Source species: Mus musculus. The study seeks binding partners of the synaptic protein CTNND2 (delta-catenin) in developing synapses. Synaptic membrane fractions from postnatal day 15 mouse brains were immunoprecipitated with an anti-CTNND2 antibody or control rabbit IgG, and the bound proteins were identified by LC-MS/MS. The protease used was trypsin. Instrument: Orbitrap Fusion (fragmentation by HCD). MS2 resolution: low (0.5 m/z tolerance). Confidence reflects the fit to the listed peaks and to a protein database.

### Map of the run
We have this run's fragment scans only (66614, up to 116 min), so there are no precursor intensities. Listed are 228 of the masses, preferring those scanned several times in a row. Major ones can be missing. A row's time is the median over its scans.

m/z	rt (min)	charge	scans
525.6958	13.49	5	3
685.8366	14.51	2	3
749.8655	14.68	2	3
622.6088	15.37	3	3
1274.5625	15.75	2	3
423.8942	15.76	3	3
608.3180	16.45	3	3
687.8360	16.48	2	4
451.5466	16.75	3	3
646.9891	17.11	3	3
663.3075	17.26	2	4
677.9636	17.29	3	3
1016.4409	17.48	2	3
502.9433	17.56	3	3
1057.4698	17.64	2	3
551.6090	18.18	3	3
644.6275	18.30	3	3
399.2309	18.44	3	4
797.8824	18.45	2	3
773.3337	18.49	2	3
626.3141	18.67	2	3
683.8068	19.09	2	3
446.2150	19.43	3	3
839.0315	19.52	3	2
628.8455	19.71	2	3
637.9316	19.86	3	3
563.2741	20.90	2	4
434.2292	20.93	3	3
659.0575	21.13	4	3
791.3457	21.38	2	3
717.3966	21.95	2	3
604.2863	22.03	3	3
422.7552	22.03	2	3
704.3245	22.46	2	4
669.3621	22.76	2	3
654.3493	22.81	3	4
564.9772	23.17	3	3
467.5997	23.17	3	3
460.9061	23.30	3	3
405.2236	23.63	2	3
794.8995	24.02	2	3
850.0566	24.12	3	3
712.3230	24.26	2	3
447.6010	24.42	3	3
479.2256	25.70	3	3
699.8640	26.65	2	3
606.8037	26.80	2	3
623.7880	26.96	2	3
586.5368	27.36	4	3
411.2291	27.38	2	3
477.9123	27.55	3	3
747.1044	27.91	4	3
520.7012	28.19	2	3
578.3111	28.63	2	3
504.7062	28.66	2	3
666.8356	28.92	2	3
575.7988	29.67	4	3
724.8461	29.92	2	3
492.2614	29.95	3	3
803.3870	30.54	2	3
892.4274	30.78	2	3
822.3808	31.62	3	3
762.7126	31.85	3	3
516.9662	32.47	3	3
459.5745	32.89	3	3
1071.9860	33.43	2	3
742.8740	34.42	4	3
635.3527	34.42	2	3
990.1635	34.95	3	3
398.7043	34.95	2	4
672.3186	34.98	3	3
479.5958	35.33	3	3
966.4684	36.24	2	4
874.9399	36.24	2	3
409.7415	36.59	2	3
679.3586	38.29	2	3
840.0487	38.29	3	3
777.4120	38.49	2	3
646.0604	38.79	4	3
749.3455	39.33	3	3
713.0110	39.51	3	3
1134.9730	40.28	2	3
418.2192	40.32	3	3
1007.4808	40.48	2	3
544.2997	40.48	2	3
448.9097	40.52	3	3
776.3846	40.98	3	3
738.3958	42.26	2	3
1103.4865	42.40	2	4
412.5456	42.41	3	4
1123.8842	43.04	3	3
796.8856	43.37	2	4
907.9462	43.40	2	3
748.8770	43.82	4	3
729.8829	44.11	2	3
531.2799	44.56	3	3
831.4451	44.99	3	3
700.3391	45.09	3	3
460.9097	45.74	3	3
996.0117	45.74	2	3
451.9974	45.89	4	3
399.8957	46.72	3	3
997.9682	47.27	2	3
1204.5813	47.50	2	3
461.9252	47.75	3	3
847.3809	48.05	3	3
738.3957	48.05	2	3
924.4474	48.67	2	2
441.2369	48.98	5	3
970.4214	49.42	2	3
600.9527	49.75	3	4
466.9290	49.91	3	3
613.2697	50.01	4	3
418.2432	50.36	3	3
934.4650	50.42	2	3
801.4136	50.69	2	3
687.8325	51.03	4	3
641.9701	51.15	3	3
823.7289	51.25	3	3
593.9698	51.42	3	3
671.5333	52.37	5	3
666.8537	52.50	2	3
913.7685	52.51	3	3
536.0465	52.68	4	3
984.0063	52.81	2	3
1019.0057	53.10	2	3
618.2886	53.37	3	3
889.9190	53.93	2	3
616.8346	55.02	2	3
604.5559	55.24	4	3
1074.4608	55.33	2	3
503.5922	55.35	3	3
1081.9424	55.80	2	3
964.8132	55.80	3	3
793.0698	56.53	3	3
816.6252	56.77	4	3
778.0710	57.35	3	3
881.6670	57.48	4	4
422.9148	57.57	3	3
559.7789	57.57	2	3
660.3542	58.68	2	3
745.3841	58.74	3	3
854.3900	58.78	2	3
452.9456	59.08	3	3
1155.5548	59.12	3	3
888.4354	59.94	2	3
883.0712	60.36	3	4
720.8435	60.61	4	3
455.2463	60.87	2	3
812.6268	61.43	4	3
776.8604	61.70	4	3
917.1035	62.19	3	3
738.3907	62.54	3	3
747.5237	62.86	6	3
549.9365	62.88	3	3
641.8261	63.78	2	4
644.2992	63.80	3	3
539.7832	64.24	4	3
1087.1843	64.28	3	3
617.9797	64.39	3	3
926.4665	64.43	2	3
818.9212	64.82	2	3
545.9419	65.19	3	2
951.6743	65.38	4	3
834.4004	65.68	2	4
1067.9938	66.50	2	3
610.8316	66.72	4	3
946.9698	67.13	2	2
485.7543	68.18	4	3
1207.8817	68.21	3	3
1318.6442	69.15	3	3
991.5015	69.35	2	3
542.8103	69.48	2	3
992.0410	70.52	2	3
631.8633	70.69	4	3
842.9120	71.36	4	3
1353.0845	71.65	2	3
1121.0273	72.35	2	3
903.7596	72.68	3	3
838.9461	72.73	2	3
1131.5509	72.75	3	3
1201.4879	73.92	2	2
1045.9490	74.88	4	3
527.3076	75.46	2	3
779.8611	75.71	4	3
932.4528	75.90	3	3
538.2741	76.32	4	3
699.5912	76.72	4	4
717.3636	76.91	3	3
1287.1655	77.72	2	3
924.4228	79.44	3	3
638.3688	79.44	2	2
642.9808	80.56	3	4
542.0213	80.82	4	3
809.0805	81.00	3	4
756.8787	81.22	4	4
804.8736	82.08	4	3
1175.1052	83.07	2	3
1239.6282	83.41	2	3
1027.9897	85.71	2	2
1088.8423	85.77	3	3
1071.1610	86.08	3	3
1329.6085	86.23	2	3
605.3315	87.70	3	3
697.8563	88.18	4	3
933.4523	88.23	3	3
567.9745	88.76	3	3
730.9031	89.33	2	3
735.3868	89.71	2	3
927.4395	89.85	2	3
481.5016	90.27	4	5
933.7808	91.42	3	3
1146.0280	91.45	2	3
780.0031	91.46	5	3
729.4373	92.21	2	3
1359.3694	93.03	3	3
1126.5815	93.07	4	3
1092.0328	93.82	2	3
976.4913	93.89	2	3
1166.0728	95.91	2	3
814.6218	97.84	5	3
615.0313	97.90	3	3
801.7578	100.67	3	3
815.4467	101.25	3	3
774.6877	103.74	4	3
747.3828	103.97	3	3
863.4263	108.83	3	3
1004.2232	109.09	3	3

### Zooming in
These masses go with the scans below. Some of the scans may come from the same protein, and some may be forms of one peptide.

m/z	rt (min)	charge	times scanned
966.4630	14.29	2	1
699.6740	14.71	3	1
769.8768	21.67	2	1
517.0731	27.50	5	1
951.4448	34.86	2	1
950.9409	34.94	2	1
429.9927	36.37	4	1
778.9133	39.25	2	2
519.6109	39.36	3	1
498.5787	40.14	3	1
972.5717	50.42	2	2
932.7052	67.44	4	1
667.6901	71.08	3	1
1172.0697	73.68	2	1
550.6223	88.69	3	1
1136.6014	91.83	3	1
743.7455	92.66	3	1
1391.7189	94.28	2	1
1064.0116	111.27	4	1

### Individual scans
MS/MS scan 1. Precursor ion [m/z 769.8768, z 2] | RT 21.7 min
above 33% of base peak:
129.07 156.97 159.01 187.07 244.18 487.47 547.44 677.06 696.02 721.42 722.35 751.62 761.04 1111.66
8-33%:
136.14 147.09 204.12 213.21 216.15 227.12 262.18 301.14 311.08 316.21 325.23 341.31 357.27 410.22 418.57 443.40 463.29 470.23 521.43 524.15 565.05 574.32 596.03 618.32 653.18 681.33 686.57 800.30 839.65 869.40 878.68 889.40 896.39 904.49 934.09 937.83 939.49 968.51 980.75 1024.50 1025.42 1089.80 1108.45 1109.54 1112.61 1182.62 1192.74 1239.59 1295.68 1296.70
Proposed sequence: GELGASQEGSEHIPK, probability 99%
Source protein: Sorbin and SH3 domain-containing protein 1 (Sorbs1, Q62417)
Explained peaks:
244.18: y2+
1111.66: y10+
677.06: y13++
159.01: a2+
129.07: y1-H2O+
187.07: b2+
761.04: precursor-H2O++
896.39: y8+
147.09: y1+
410.22: b5-H2O+
1112.61: y10+ isotope
1295.68: b13+
227.12: y2-NH3+
357.27: y3+ or b4+
1239.59: y12+
1182.62: y11+
1024.50: y9+

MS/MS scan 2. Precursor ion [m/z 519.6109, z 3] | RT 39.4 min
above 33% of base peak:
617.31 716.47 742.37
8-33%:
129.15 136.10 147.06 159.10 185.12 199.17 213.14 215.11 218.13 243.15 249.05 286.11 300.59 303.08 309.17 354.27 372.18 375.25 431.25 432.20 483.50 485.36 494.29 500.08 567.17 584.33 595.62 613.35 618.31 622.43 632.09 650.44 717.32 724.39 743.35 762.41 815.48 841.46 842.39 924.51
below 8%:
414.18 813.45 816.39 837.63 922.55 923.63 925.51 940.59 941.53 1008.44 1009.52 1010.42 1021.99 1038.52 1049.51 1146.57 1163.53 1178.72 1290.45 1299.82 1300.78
Proposed sequence: KNQELEVVWQQR, probability 99%
Source protein: a variant or close relative of Dynactin subunit 1 (Dctn1, O08788)
Explained peaks:
617.31: y4+
716.47: y5+
742.37: b6+
431.25: y3+
618.31: y4+ isotope
159.10: immonium W
613.35: b5+
841.46: b7+
743.35: b6+ isotope
815.48: y6+
372.18: b6++
717.32: y5+ isotope
286.11: y2-NH3+
303.08: y2+
243.15: b2+
309.17: y4++
842.39: b7+ isotope
432.20: y3+ isotope
215.11: a2+
354.27: b3-NH3+
724.39: b6-H2O+
414.18: y3-NH3+
816.39: y6+ isotope
813.45: a7+
940.59: b8+
922.55: b8-H2O+
941.53: b8+ isotope

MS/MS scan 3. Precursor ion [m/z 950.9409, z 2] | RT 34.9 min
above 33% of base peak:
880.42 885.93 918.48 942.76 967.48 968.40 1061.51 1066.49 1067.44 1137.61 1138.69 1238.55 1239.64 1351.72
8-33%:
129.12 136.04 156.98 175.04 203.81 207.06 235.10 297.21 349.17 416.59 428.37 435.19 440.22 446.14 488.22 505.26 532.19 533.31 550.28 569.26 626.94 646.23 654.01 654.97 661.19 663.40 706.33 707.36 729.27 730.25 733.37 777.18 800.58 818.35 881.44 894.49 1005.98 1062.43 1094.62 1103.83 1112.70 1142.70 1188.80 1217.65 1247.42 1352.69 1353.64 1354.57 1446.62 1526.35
Proposed sequence: SFNSNLTAVSSSHYGSSR, probability 99%
Source protein: Isoform 2 of Erbin (Erbin, Q80TH2-2)
Explained peaks:
967.48: y9+
1238.55: y12+
1239.64: y12+ isotope
1066.49: y10+
968.40: y9+ isotope
1067.44: y10+ isotope
880.42: y8+
1351.72: y13+
1137.61: y11+
818.35: b8-NH3+
706.33: y6+
175.04: y1+
663.40: b6+
533.31: b5-NH3+
1352.69: y13+ isotope
349.17: y3+ or b3+
532.19: b5-H2O+
733.37: y14++
777.18: y15++ or b15++
646.23: b6-NH3+
881.44: y8+ isotope
569.26: y5+
207.06: a2+
136.04: immonium Y
235.10: b2+
550.28: b5+

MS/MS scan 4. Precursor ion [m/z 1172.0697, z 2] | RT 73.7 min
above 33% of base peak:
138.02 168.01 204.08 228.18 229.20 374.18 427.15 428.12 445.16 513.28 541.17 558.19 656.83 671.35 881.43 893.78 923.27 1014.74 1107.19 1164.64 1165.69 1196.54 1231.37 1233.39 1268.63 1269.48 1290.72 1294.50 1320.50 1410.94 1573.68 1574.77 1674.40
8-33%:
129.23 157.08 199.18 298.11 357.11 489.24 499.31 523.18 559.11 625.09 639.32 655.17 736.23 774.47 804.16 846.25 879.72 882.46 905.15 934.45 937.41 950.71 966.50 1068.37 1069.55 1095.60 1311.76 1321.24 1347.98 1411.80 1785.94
Proposed sequence: DSNGAILVYDVTDEDSFQKVK, probability 90%
Source protein: Ras-related protein Rab-21 (Rab21, P35282)
Explained peaks:
445.16: b5+
1573.68: y13+
428.12: b5-NH3+
671.35: b7+
558.19: b6+
1196.54: y10+
374.18: y3+ or b4+
228.18: y2-H2O+
893.78: y15++
427.15: b5-H2O+
541.17: b6-NH3+
1095.60: y9+
736.23: y6+
357.11: b4-NH3+
639.32: y11-H2O++
1785.94: y15+

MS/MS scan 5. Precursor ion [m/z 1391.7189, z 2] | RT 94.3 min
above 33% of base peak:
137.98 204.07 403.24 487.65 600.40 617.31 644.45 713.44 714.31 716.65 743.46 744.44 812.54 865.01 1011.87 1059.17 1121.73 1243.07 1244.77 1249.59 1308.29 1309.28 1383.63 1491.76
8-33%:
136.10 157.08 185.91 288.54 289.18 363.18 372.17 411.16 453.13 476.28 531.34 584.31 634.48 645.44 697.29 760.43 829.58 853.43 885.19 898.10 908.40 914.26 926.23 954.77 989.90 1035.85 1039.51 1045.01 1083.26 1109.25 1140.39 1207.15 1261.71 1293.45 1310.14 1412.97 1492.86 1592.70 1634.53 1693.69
Proposed sequence: NGQGFILVYSLVNQQSFQDIKPMR, probability 90%
Source protein: Ras-related protein Rap-2a (Rap2a, Q80ZJ1) (or a close relative)
Explained peaks:
644.45: y5+
1121.73: y9+
617.31: b6+
1491.76: y12+
812.54: b8-NH3+
713.44: b7-NH3+
1249.59: y10+
403.24: y3+
157.08: y1-H2O+
645.44: y5+ isotope
289.18: y2-NH3+
136.10: immonium Y
476.28: a5+
1140.39: y19++
531.34: y4+
1492.86: y12+ isotope
829.58: b8+

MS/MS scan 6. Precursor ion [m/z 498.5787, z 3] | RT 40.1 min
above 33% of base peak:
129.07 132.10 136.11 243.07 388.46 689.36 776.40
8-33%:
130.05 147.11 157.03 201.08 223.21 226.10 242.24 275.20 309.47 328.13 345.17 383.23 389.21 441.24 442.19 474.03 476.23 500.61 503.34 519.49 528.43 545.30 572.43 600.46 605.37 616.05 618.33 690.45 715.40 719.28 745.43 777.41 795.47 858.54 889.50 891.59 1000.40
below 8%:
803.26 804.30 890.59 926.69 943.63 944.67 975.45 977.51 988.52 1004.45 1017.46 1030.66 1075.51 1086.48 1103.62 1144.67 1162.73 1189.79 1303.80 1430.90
Proposed sequence: no reliable match

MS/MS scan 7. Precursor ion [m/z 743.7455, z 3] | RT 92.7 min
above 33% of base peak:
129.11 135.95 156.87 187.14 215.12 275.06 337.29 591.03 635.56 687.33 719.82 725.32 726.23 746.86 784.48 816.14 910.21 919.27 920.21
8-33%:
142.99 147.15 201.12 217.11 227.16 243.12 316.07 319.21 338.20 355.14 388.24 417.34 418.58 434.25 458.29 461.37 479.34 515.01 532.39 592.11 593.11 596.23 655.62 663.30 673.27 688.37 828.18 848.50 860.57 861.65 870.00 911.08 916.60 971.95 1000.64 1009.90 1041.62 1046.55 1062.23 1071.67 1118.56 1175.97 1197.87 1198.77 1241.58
Proposed sequence: none found

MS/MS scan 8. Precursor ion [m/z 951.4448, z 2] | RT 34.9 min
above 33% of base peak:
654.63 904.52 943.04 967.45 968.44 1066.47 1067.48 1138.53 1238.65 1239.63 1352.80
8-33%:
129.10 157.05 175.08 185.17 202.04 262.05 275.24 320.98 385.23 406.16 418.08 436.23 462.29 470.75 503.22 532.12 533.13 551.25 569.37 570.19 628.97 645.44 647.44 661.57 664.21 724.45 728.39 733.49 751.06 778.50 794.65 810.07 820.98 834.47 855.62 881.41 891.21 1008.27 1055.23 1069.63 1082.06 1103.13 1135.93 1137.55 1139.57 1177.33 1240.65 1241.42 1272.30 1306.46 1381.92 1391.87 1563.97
Proposed sequence: SFNSNLTAVSSSHYGSSR picked at isotope +1, probability 90% / SFNSN[+0.9840]LTAVSSSHYGSSR, probability 5%
Source protein: Isoform 2 of Erbin (Erbin, Q80TH2-2)
Explained peaks for the first candidate:
967.45: y9+
1238.65: y12+
1066.47: y10+
406.16: y4+
569.37: y5+
733.49: y14++
436.23: b4+
645.44: b6-H2O+
551.25: y5-H2O+
175.08: y1+
262.05: y2+
157.05: y1-H2O+
533.13: b5-NH3+
1137.55: y11+

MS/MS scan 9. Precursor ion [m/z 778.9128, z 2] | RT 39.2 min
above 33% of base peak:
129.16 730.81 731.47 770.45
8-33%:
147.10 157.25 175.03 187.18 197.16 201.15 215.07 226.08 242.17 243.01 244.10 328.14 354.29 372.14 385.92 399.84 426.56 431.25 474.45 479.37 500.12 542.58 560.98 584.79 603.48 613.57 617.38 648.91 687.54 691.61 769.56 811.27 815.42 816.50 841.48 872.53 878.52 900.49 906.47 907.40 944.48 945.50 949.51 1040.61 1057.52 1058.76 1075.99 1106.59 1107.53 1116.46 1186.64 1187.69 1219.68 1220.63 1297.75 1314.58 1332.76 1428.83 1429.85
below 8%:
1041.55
The same neutral mass as scan 2, at another charge and at about the same time. The peaks in common include that scan's b2+, b7+, y3+, y4+ and y6+.
Proposed sequence: KNQELEVVWQQR, probability 99%
Source protein: a variant or close relative of Dynactin subunit 1 (Dctn1, O08788)
Explained peaks:
1057.52: y8+
1428.83: y11+
815.42: y6+
175.03: y1+
226.08: b2-NH3+
215.07: a2+
1314.58: y10+
1040.61: y8-NH3+
617.38: y4+
944.48: y7+
243.01: b2+
431.25: y3+
1186.64: y9+
1429.85: y11+ isotope
500.12: b4+
1187.69: y9+ isotope
841.48: b7+
354.29: b3-NH3+
1041.55: y8-NH3+ isotope

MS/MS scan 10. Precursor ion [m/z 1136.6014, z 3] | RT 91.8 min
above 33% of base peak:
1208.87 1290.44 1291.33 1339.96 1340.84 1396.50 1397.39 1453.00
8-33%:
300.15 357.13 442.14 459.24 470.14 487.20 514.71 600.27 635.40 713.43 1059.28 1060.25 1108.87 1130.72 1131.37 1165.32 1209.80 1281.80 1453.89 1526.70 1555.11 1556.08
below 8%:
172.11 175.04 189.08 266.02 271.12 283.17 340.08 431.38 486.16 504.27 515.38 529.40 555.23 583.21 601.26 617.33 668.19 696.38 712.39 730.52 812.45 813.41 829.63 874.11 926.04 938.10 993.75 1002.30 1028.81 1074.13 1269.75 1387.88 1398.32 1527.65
Against scan 5, the neutral mass is about 625.36 Da heavier. Shared peaks include that scan's b6+ and b8+. Shifted by that mass, divided by the ion's charge: that scan's y5+ to 1269.75 (y10+ here), y19++ to 1453.00 (y24++ here).
Proposed sequence: NGQGFILVYSLVNQQSFQDIKPMRDQIIR, probability 99%
Source protein: Ras-related protein Rap-2a (Rap2a, Q80ZJ1) (or a close relative)
Explained peaks:
1290.44: y21++
1396.50: y23++
1339.96: y22++
1208.87: y20++
1453.00: y24++
1108.87: y18++
1555.11: y26++
1165.32: y19++
1059.28: y17++
487.20: b5-NH3+
600.27: b6-NH3+
1526.70: y25++
300.15: b3+
635.40: y10++
1130.72: precursor-H2O+++
357.13: b4+
713.43: b7-NH3+
514.71: y8++
617.33: b6+
529.40: y4+
583.21: y14+++
938.10: y15++
812.45: b8-NH3+
504.27: b5+
283.17: b3-NH3+
1269.75: y10+
1002.30: y16++
340.08: b4-NH3+
172.11: b2+
730.52: b7+
175.04: y1+
874.11: y14++
486.16: b5-H2O+
601.26: b6-NH3+ isotope
712.39: b7-H2O+
829.63: b8+
271.12: y2-NH3+
813.41: b8-NH3+ isotope

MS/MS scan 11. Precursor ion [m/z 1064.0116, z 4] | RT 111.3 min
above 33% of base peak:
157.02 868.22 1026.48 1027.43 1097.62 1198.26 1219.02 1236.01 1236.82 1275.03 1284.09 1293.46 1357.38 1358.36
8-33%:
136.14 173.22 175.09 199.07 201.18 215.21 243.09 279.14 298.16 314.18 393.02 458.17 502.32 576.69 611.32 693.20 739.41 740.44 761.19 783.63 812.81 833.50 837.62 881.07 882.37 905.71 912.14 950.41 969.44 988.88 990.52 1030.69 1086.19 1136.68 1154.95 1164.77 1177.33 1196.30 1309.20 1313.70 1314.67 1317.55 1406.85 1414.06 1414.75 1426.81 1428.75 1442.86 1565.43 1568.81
Proposed sequence: YDPTIEDFYRKEIEVDSSPSVLEILDTAGTEQFASMR picked at isotope +1, probability 90%
Source protein: Ras-related protein Rap-2a (Rap2a, Q80ZJ1) (or a close relative)
Explained peaks:
1357.38: b23++
1026.48: y9+
1097.62: y10+
157.02: y1-H2O+
1027.43: y9+ isotope
1236.01: b21++
868.22: y7+
1198.26: y11+
393.02: y3+
1313.70: y12+
969.44: y8+
1314.67: y12+ isotope
1426.81: y13+
950.41: b15++
279.14: b2+
1414.06: b24++
136.14: immonium Y
611.32: y5+
739.41: y6+
1428.75: b11+
175.09: y1+

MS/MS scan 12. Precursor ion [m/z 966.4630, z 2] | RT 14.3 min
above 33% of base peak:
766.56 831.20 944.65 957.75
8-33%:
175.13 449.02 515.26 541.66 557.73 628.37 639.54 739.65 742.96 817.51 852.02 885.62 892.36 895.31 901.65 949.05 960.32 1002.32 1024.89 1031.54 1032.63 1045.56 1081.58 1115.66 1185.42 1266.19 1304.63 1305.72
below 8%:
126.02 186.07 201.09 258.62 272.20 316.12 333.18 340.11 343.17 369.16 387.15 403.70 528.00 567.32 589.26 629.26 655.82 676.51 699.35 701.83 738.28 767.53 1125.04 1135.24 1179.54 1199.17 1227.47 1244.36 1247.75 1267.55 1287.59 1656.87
Proposed sequence: AAEEARGSETLGGGGGGAAGTR, probability 99%
Source protein: Sodium- and chloride-dependent GABA transporter 3 (Slc6a11, P31650)
Explained peaks:
766.56: y18++
957.75: precursor-H2O++
831.20: y19++
901.65: b9+
175.13: y1+
1031.54: y13+
817.51: y11+
1304.63: y16+
628.37: b6+
1002.32: b10+
1032.63: y13+ isotope
895.31: y20++
1115.66: b11+
1305.72: y16+ isotope
515.26: y6-NH3+
1287.59: y16-NH3+
387.15: y4-NH3+
316.12: y3-NH3+
589.26: y7+
1247.75: y15+
1656.87: b20+
333.18: y3+
272.20: b3+

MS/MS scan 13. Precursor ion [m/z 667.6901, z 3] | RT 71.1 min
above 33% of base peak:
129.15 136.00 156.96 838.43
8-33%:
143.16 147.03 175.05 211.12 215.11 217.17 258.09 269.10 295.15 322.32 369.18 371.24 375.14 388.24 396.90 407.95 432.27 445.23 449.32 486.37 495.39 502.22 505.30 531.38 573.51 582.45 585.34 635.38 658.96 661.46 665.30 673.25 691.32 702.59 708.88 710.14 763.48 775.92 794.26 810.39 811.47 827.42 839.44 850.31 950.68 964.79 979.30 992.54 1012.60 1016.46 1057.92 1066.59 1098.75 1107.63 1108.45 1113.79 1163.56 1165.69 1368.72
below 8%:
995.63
Proposed sequence: TRQFGTFPGNYVKPLYL, probability 99%
Source protein: Sorbin and SH3 domain-containing protein 1 (Sorbs1, Q62417)
Explained peaks:
838.43: b7+
136.00: immonium Y
691.32: b6+
505.30: y4+ or y8++
810.39: a7+
839.44: b7+ isotope
635.38: b11++
673.25: b6-H2O+
295.15: y2+
582.45: y10++
992.54: b9+
1163.56: y10+
258.09: b2+
950.68: y16++
369.18: b3-NH3+
1066.59: y9+
1368.72: b12+

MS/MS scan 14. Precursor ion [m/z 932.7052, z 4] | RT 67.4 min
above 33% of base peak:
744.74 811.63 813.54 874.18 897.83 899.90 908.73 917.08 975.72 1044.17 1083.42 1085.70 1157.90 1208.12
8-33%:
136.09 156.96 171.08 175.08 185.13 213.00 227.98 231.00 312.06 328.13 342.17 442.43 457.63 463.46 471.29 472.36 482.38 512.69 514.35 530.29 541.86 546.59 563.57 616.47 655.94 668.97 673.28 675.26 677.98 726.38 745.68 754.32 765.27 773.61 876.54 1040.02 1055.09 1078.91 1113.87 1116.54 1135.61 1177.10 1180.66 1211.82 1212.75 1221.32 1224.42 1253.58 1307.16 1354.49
Proposed sequence: TPEEERSLLLADSNGYTNLPDVVQPSHSPTENSK picked at isotope +3, probability 85%
Source protein: Misshapen-like kinase 1 (Mink1, Q9JM52)
Explained peaks:
811.63: y15++
1083.42: y10+
975.72: y18++
1085.70: y20++
1208.12: b22++
136.09: immonium Y
1177.10: y22-H2O++
677.98: b12++
675.26: y6+
655.94: y12++
328.13: b3+
1354.49: b12+
171.08: a2+

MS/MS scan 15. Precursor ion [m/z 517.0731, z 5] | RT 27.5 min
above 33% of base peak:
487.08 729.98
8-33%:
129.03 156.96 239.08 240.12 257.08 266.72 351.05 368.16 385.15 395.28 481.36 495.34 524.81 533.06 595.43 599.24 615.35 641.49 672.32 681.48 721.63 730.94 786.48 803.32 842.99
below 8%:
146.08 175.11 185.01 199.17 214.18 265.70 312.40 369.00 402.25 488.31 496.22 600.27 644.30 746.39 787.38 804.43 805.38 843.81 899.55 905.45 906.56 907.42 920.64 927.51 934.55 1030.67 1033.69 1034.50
Proposed sequence: QQQQQQQILPGDRKPLYHYGR, probability 99%
Source protein: Misshapen-like kinase 1 (Mink1, Q9JM52)
Explained peaks:
487.08: y12+++
729.98: y12++ or b18+++
240.12: b2-NH3+
257.08: b2+
786.48: y13++
803.32: b20+++
368.16: b3-NH3+
524.81: y13+++
239.08: b2-H2O+
681.48: y11++
495.34: b4-H2O+
595.43: y9++
385.15: b3+
266.72: y4++
395.28: y3+
641.49: b5+
842.99: y14++
214.18: y2-H2O+
175.11: y1+
905.45: y7+
1033.69: y8+
1034.50: y8+ isotope

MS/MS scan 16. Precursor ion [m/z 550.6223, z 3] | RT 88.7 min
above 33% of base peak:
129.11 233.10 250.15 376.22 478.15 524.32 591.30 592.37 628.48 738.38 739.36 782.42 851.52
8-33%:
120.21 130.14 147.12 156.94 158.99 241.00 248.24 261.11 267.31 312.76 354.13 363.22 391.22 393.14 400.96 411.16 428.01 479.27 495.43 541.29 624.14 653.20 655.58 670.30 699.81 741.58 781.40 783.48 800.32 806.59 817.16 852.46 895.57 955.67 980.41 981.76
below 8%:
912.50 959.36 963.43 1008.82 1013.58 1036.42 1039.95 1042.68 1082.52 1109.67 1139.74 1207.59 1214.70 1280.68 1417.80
Proposed sequence: QNKGIEELFLDLCK, probability 99%
Source protein: Ras-related protein Rab-21 (Rab21, P35282)
Explained peaks:
738.38: y6+
591.30: y5+
478.15: y4+
129.11: y1-H2O+
739.36: y6+ isotope
851.52: y7+
250.15: y2+
592.37: y5+ isotope
233.10: y2-NH3+
524.32: b5-NH3+
120.21: immonium F
147.12: y1+
363.22: y3+
391.22: b7-H2O++
781.40: b7-H2O+
411.16: b4-NH3+
479.27: y4+ isotope
541.29: b5+
670.30: b6+
852.46: y7+ isotope
354.13: b3-NH3+
980.41: y8+
963.43: y8-NH3+
912.50: b8+
1109.67: y9+

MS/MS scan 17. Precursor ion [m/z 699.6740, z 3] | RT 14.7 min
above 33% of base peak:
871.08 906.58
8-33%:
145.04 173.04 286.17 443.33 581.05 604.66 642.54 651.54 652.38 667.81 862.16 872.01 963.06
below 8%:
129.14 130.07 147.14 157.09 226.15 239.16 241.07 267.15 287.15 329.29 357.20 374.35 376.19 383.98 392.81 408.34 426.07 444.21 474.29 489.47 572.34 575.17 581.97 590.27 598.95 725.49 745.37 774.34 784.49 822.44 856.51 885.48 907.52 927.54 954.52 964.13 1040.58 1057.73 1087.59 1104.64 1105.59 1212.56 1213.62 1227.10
Proposed sequence: TALAPGNDRNSDTHGTLGSGR, probability 99%
Source protein: MAP/microtubule affinity-regulating kinase 4 (Mark4, Q8CIP4)
Explained peaks:
871.08: y17++
906.58: y18++
581.05: y17+++
963.06: y19++
286.17: b3+
173.04: b2+
604.66: y18+++
642.54: y19+++
145.04: a2+
443.33: y9++
822.44: y16++
885.48: y9+
357.20: b4+
392.81: y8++
157.09: y1-H2O+
572.34: y6-H2O+
590.27: y6+
1212.56: b12+
784.49: y8+
376.19: y4+
1213.62: b12+ isotope
1087.59: y11+

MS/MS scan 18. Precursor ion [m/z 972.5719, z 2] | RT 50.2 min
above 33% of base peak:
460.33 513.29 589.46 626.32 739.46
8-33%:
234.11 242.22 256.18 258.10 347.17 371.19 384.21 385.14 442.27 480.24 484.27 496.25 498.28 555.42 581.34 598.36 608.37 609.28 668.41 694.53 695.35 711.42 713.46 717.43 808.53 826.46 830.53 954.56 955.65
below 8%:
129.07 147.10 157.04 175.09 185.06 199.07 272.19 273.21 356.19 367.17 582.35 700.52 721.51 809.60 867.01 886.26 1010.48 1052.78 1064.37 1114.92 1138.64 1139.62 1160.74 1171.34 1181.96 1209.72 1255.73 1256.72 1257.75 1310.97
Proposed sequence: RTLVLSPVAAPKTPGSPPR, probability 90%
Source protein: Squalene synthase (Fdft1, A0A571BEK9)
Explained peaks:
513.29: y5+
739.46: a7+
589.46: y12++
371.19: b3+
496.25: y5-NH3+
555.42: a5+
711.42: y7+
258.10: b2+
442.27: a4+
157.04: y1-H2O+
1256.72: y13-H2O+
129.07: a1+
272.19: y2+
175.09: y1+
1160.74: y12-NH3+

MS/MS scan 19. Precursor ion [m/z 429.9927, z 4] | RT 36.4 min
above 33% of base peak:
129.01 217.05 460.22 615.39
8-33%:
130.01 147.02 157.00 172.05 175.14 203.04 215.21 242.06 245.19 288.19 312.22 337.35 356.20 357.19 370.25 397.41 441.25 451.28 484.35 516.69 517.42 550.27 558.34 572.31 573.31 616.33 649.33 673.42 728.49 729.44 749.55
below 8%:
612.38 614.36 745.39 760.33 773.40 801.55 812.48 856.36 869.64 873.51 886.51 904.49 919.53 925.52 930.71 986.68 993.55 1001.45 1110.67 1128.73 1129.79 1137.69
Proposed sequence: KQTQHLHGTNLSPKK, probability 90%
Source protein: Vomeronasal type-1 receptor 42 (Vmn1r42, Q8VBS7)
Explained peaks:
129.01: y1-H2O+ or b2++
147.02: y1+
516.69: b9++
312.22: b5++
441.25: y4-H2O+
572.31: y5+
673.42: b12++
873.51: b7+
856.36: b7-NH3+

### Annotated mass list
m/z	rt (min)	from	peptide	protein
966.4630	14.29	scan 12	AAEEARGSETLGGGGGGAAGTR	Slc6a11
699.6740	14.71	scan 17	TALAPGNDRNSDTHGTLGSGR	Mark4
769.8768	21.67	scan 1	GELGASQEGSEHIPK	Sorbs1
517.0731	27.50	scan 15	QQQQQQQILPGDRKPLYHYGR	Mink1
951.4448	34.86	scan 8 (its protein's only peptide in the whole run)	SFNSNLTAVSSSHYGSSR picked at isotope +1	Erbin (rests on one peptide)
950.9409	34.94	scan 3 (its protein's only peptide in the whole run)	SFNSNLTAVSSSHYGSSR	Erbin (rests on one peptide)
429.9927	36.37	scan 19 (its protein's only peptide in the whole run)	KQTQHLHGTNLSPKK	Vmn1r42 (rests on one peptide)
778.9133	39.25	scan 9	KNQELEVVWQQR	a variant or close relative of Dctn1
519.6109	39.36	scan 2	KNQELEVVWQQR	a variant or close relative of Dctn1
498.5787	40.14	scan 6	unknown	-
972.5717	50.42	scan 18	RTLVLSPVAAPKTPGSPPR	Fdft1
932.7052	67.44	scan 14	TPEEERSLLLADSNGYTNLPDVVQPSHSPTENSK picked at isotope +3	Mink1
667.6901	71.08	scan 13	TRQFGTFPGNYVKPLYL	Sorbs1
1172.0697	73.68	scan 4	DSNGAILVYDVTDEDSFQKVK	Rab21
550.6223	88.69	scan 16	QNKGIEELFLDLCK	Rab21
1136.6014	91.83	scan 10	NGQGFILVYSLVNQQSFQDIKPMRDQIIR	Rap2a (or a close relative)
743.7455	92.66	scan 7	unknown	-
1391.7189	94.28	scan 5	NGQGFILVYSLVNQQSFQDIKPMR	Rap2a (or a close relative)
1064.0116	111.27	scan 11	YDPTIEDFYRKEIEVDSSPSVLEILDTAGTEQFASMR picked at isotope +1	Rap2a (or a close relative)

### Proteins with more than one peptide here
- Scans 1 and 13: 2 peptides of Sorbin and SH3 domain-containing protein 1 (Sorbs1, Q62417). These scans cover residues 661-675 and 1274-1290 of its 1290 residues.
- Scans 4 and 16: 2 peptides of Ras-related protein Rab-21 (Rab21, P35282). These scans cover residues 89-109 and 163-176 of its 222 residues.
- Scans 5, 10 and 11: 3 peptides of Ras-related protein Rap-2a (Rap2a, Q80ZJ1). These scans cover residues 32-68 and 74-102 of its 183 residues. Each could also come from a close relative.
- Scans 14 and 15: 2 peptides of Misshapen-like kinase 1 (Mink1, Q9JM52). These scans cover residues 491-511 and 867-900 of its 1308 residues.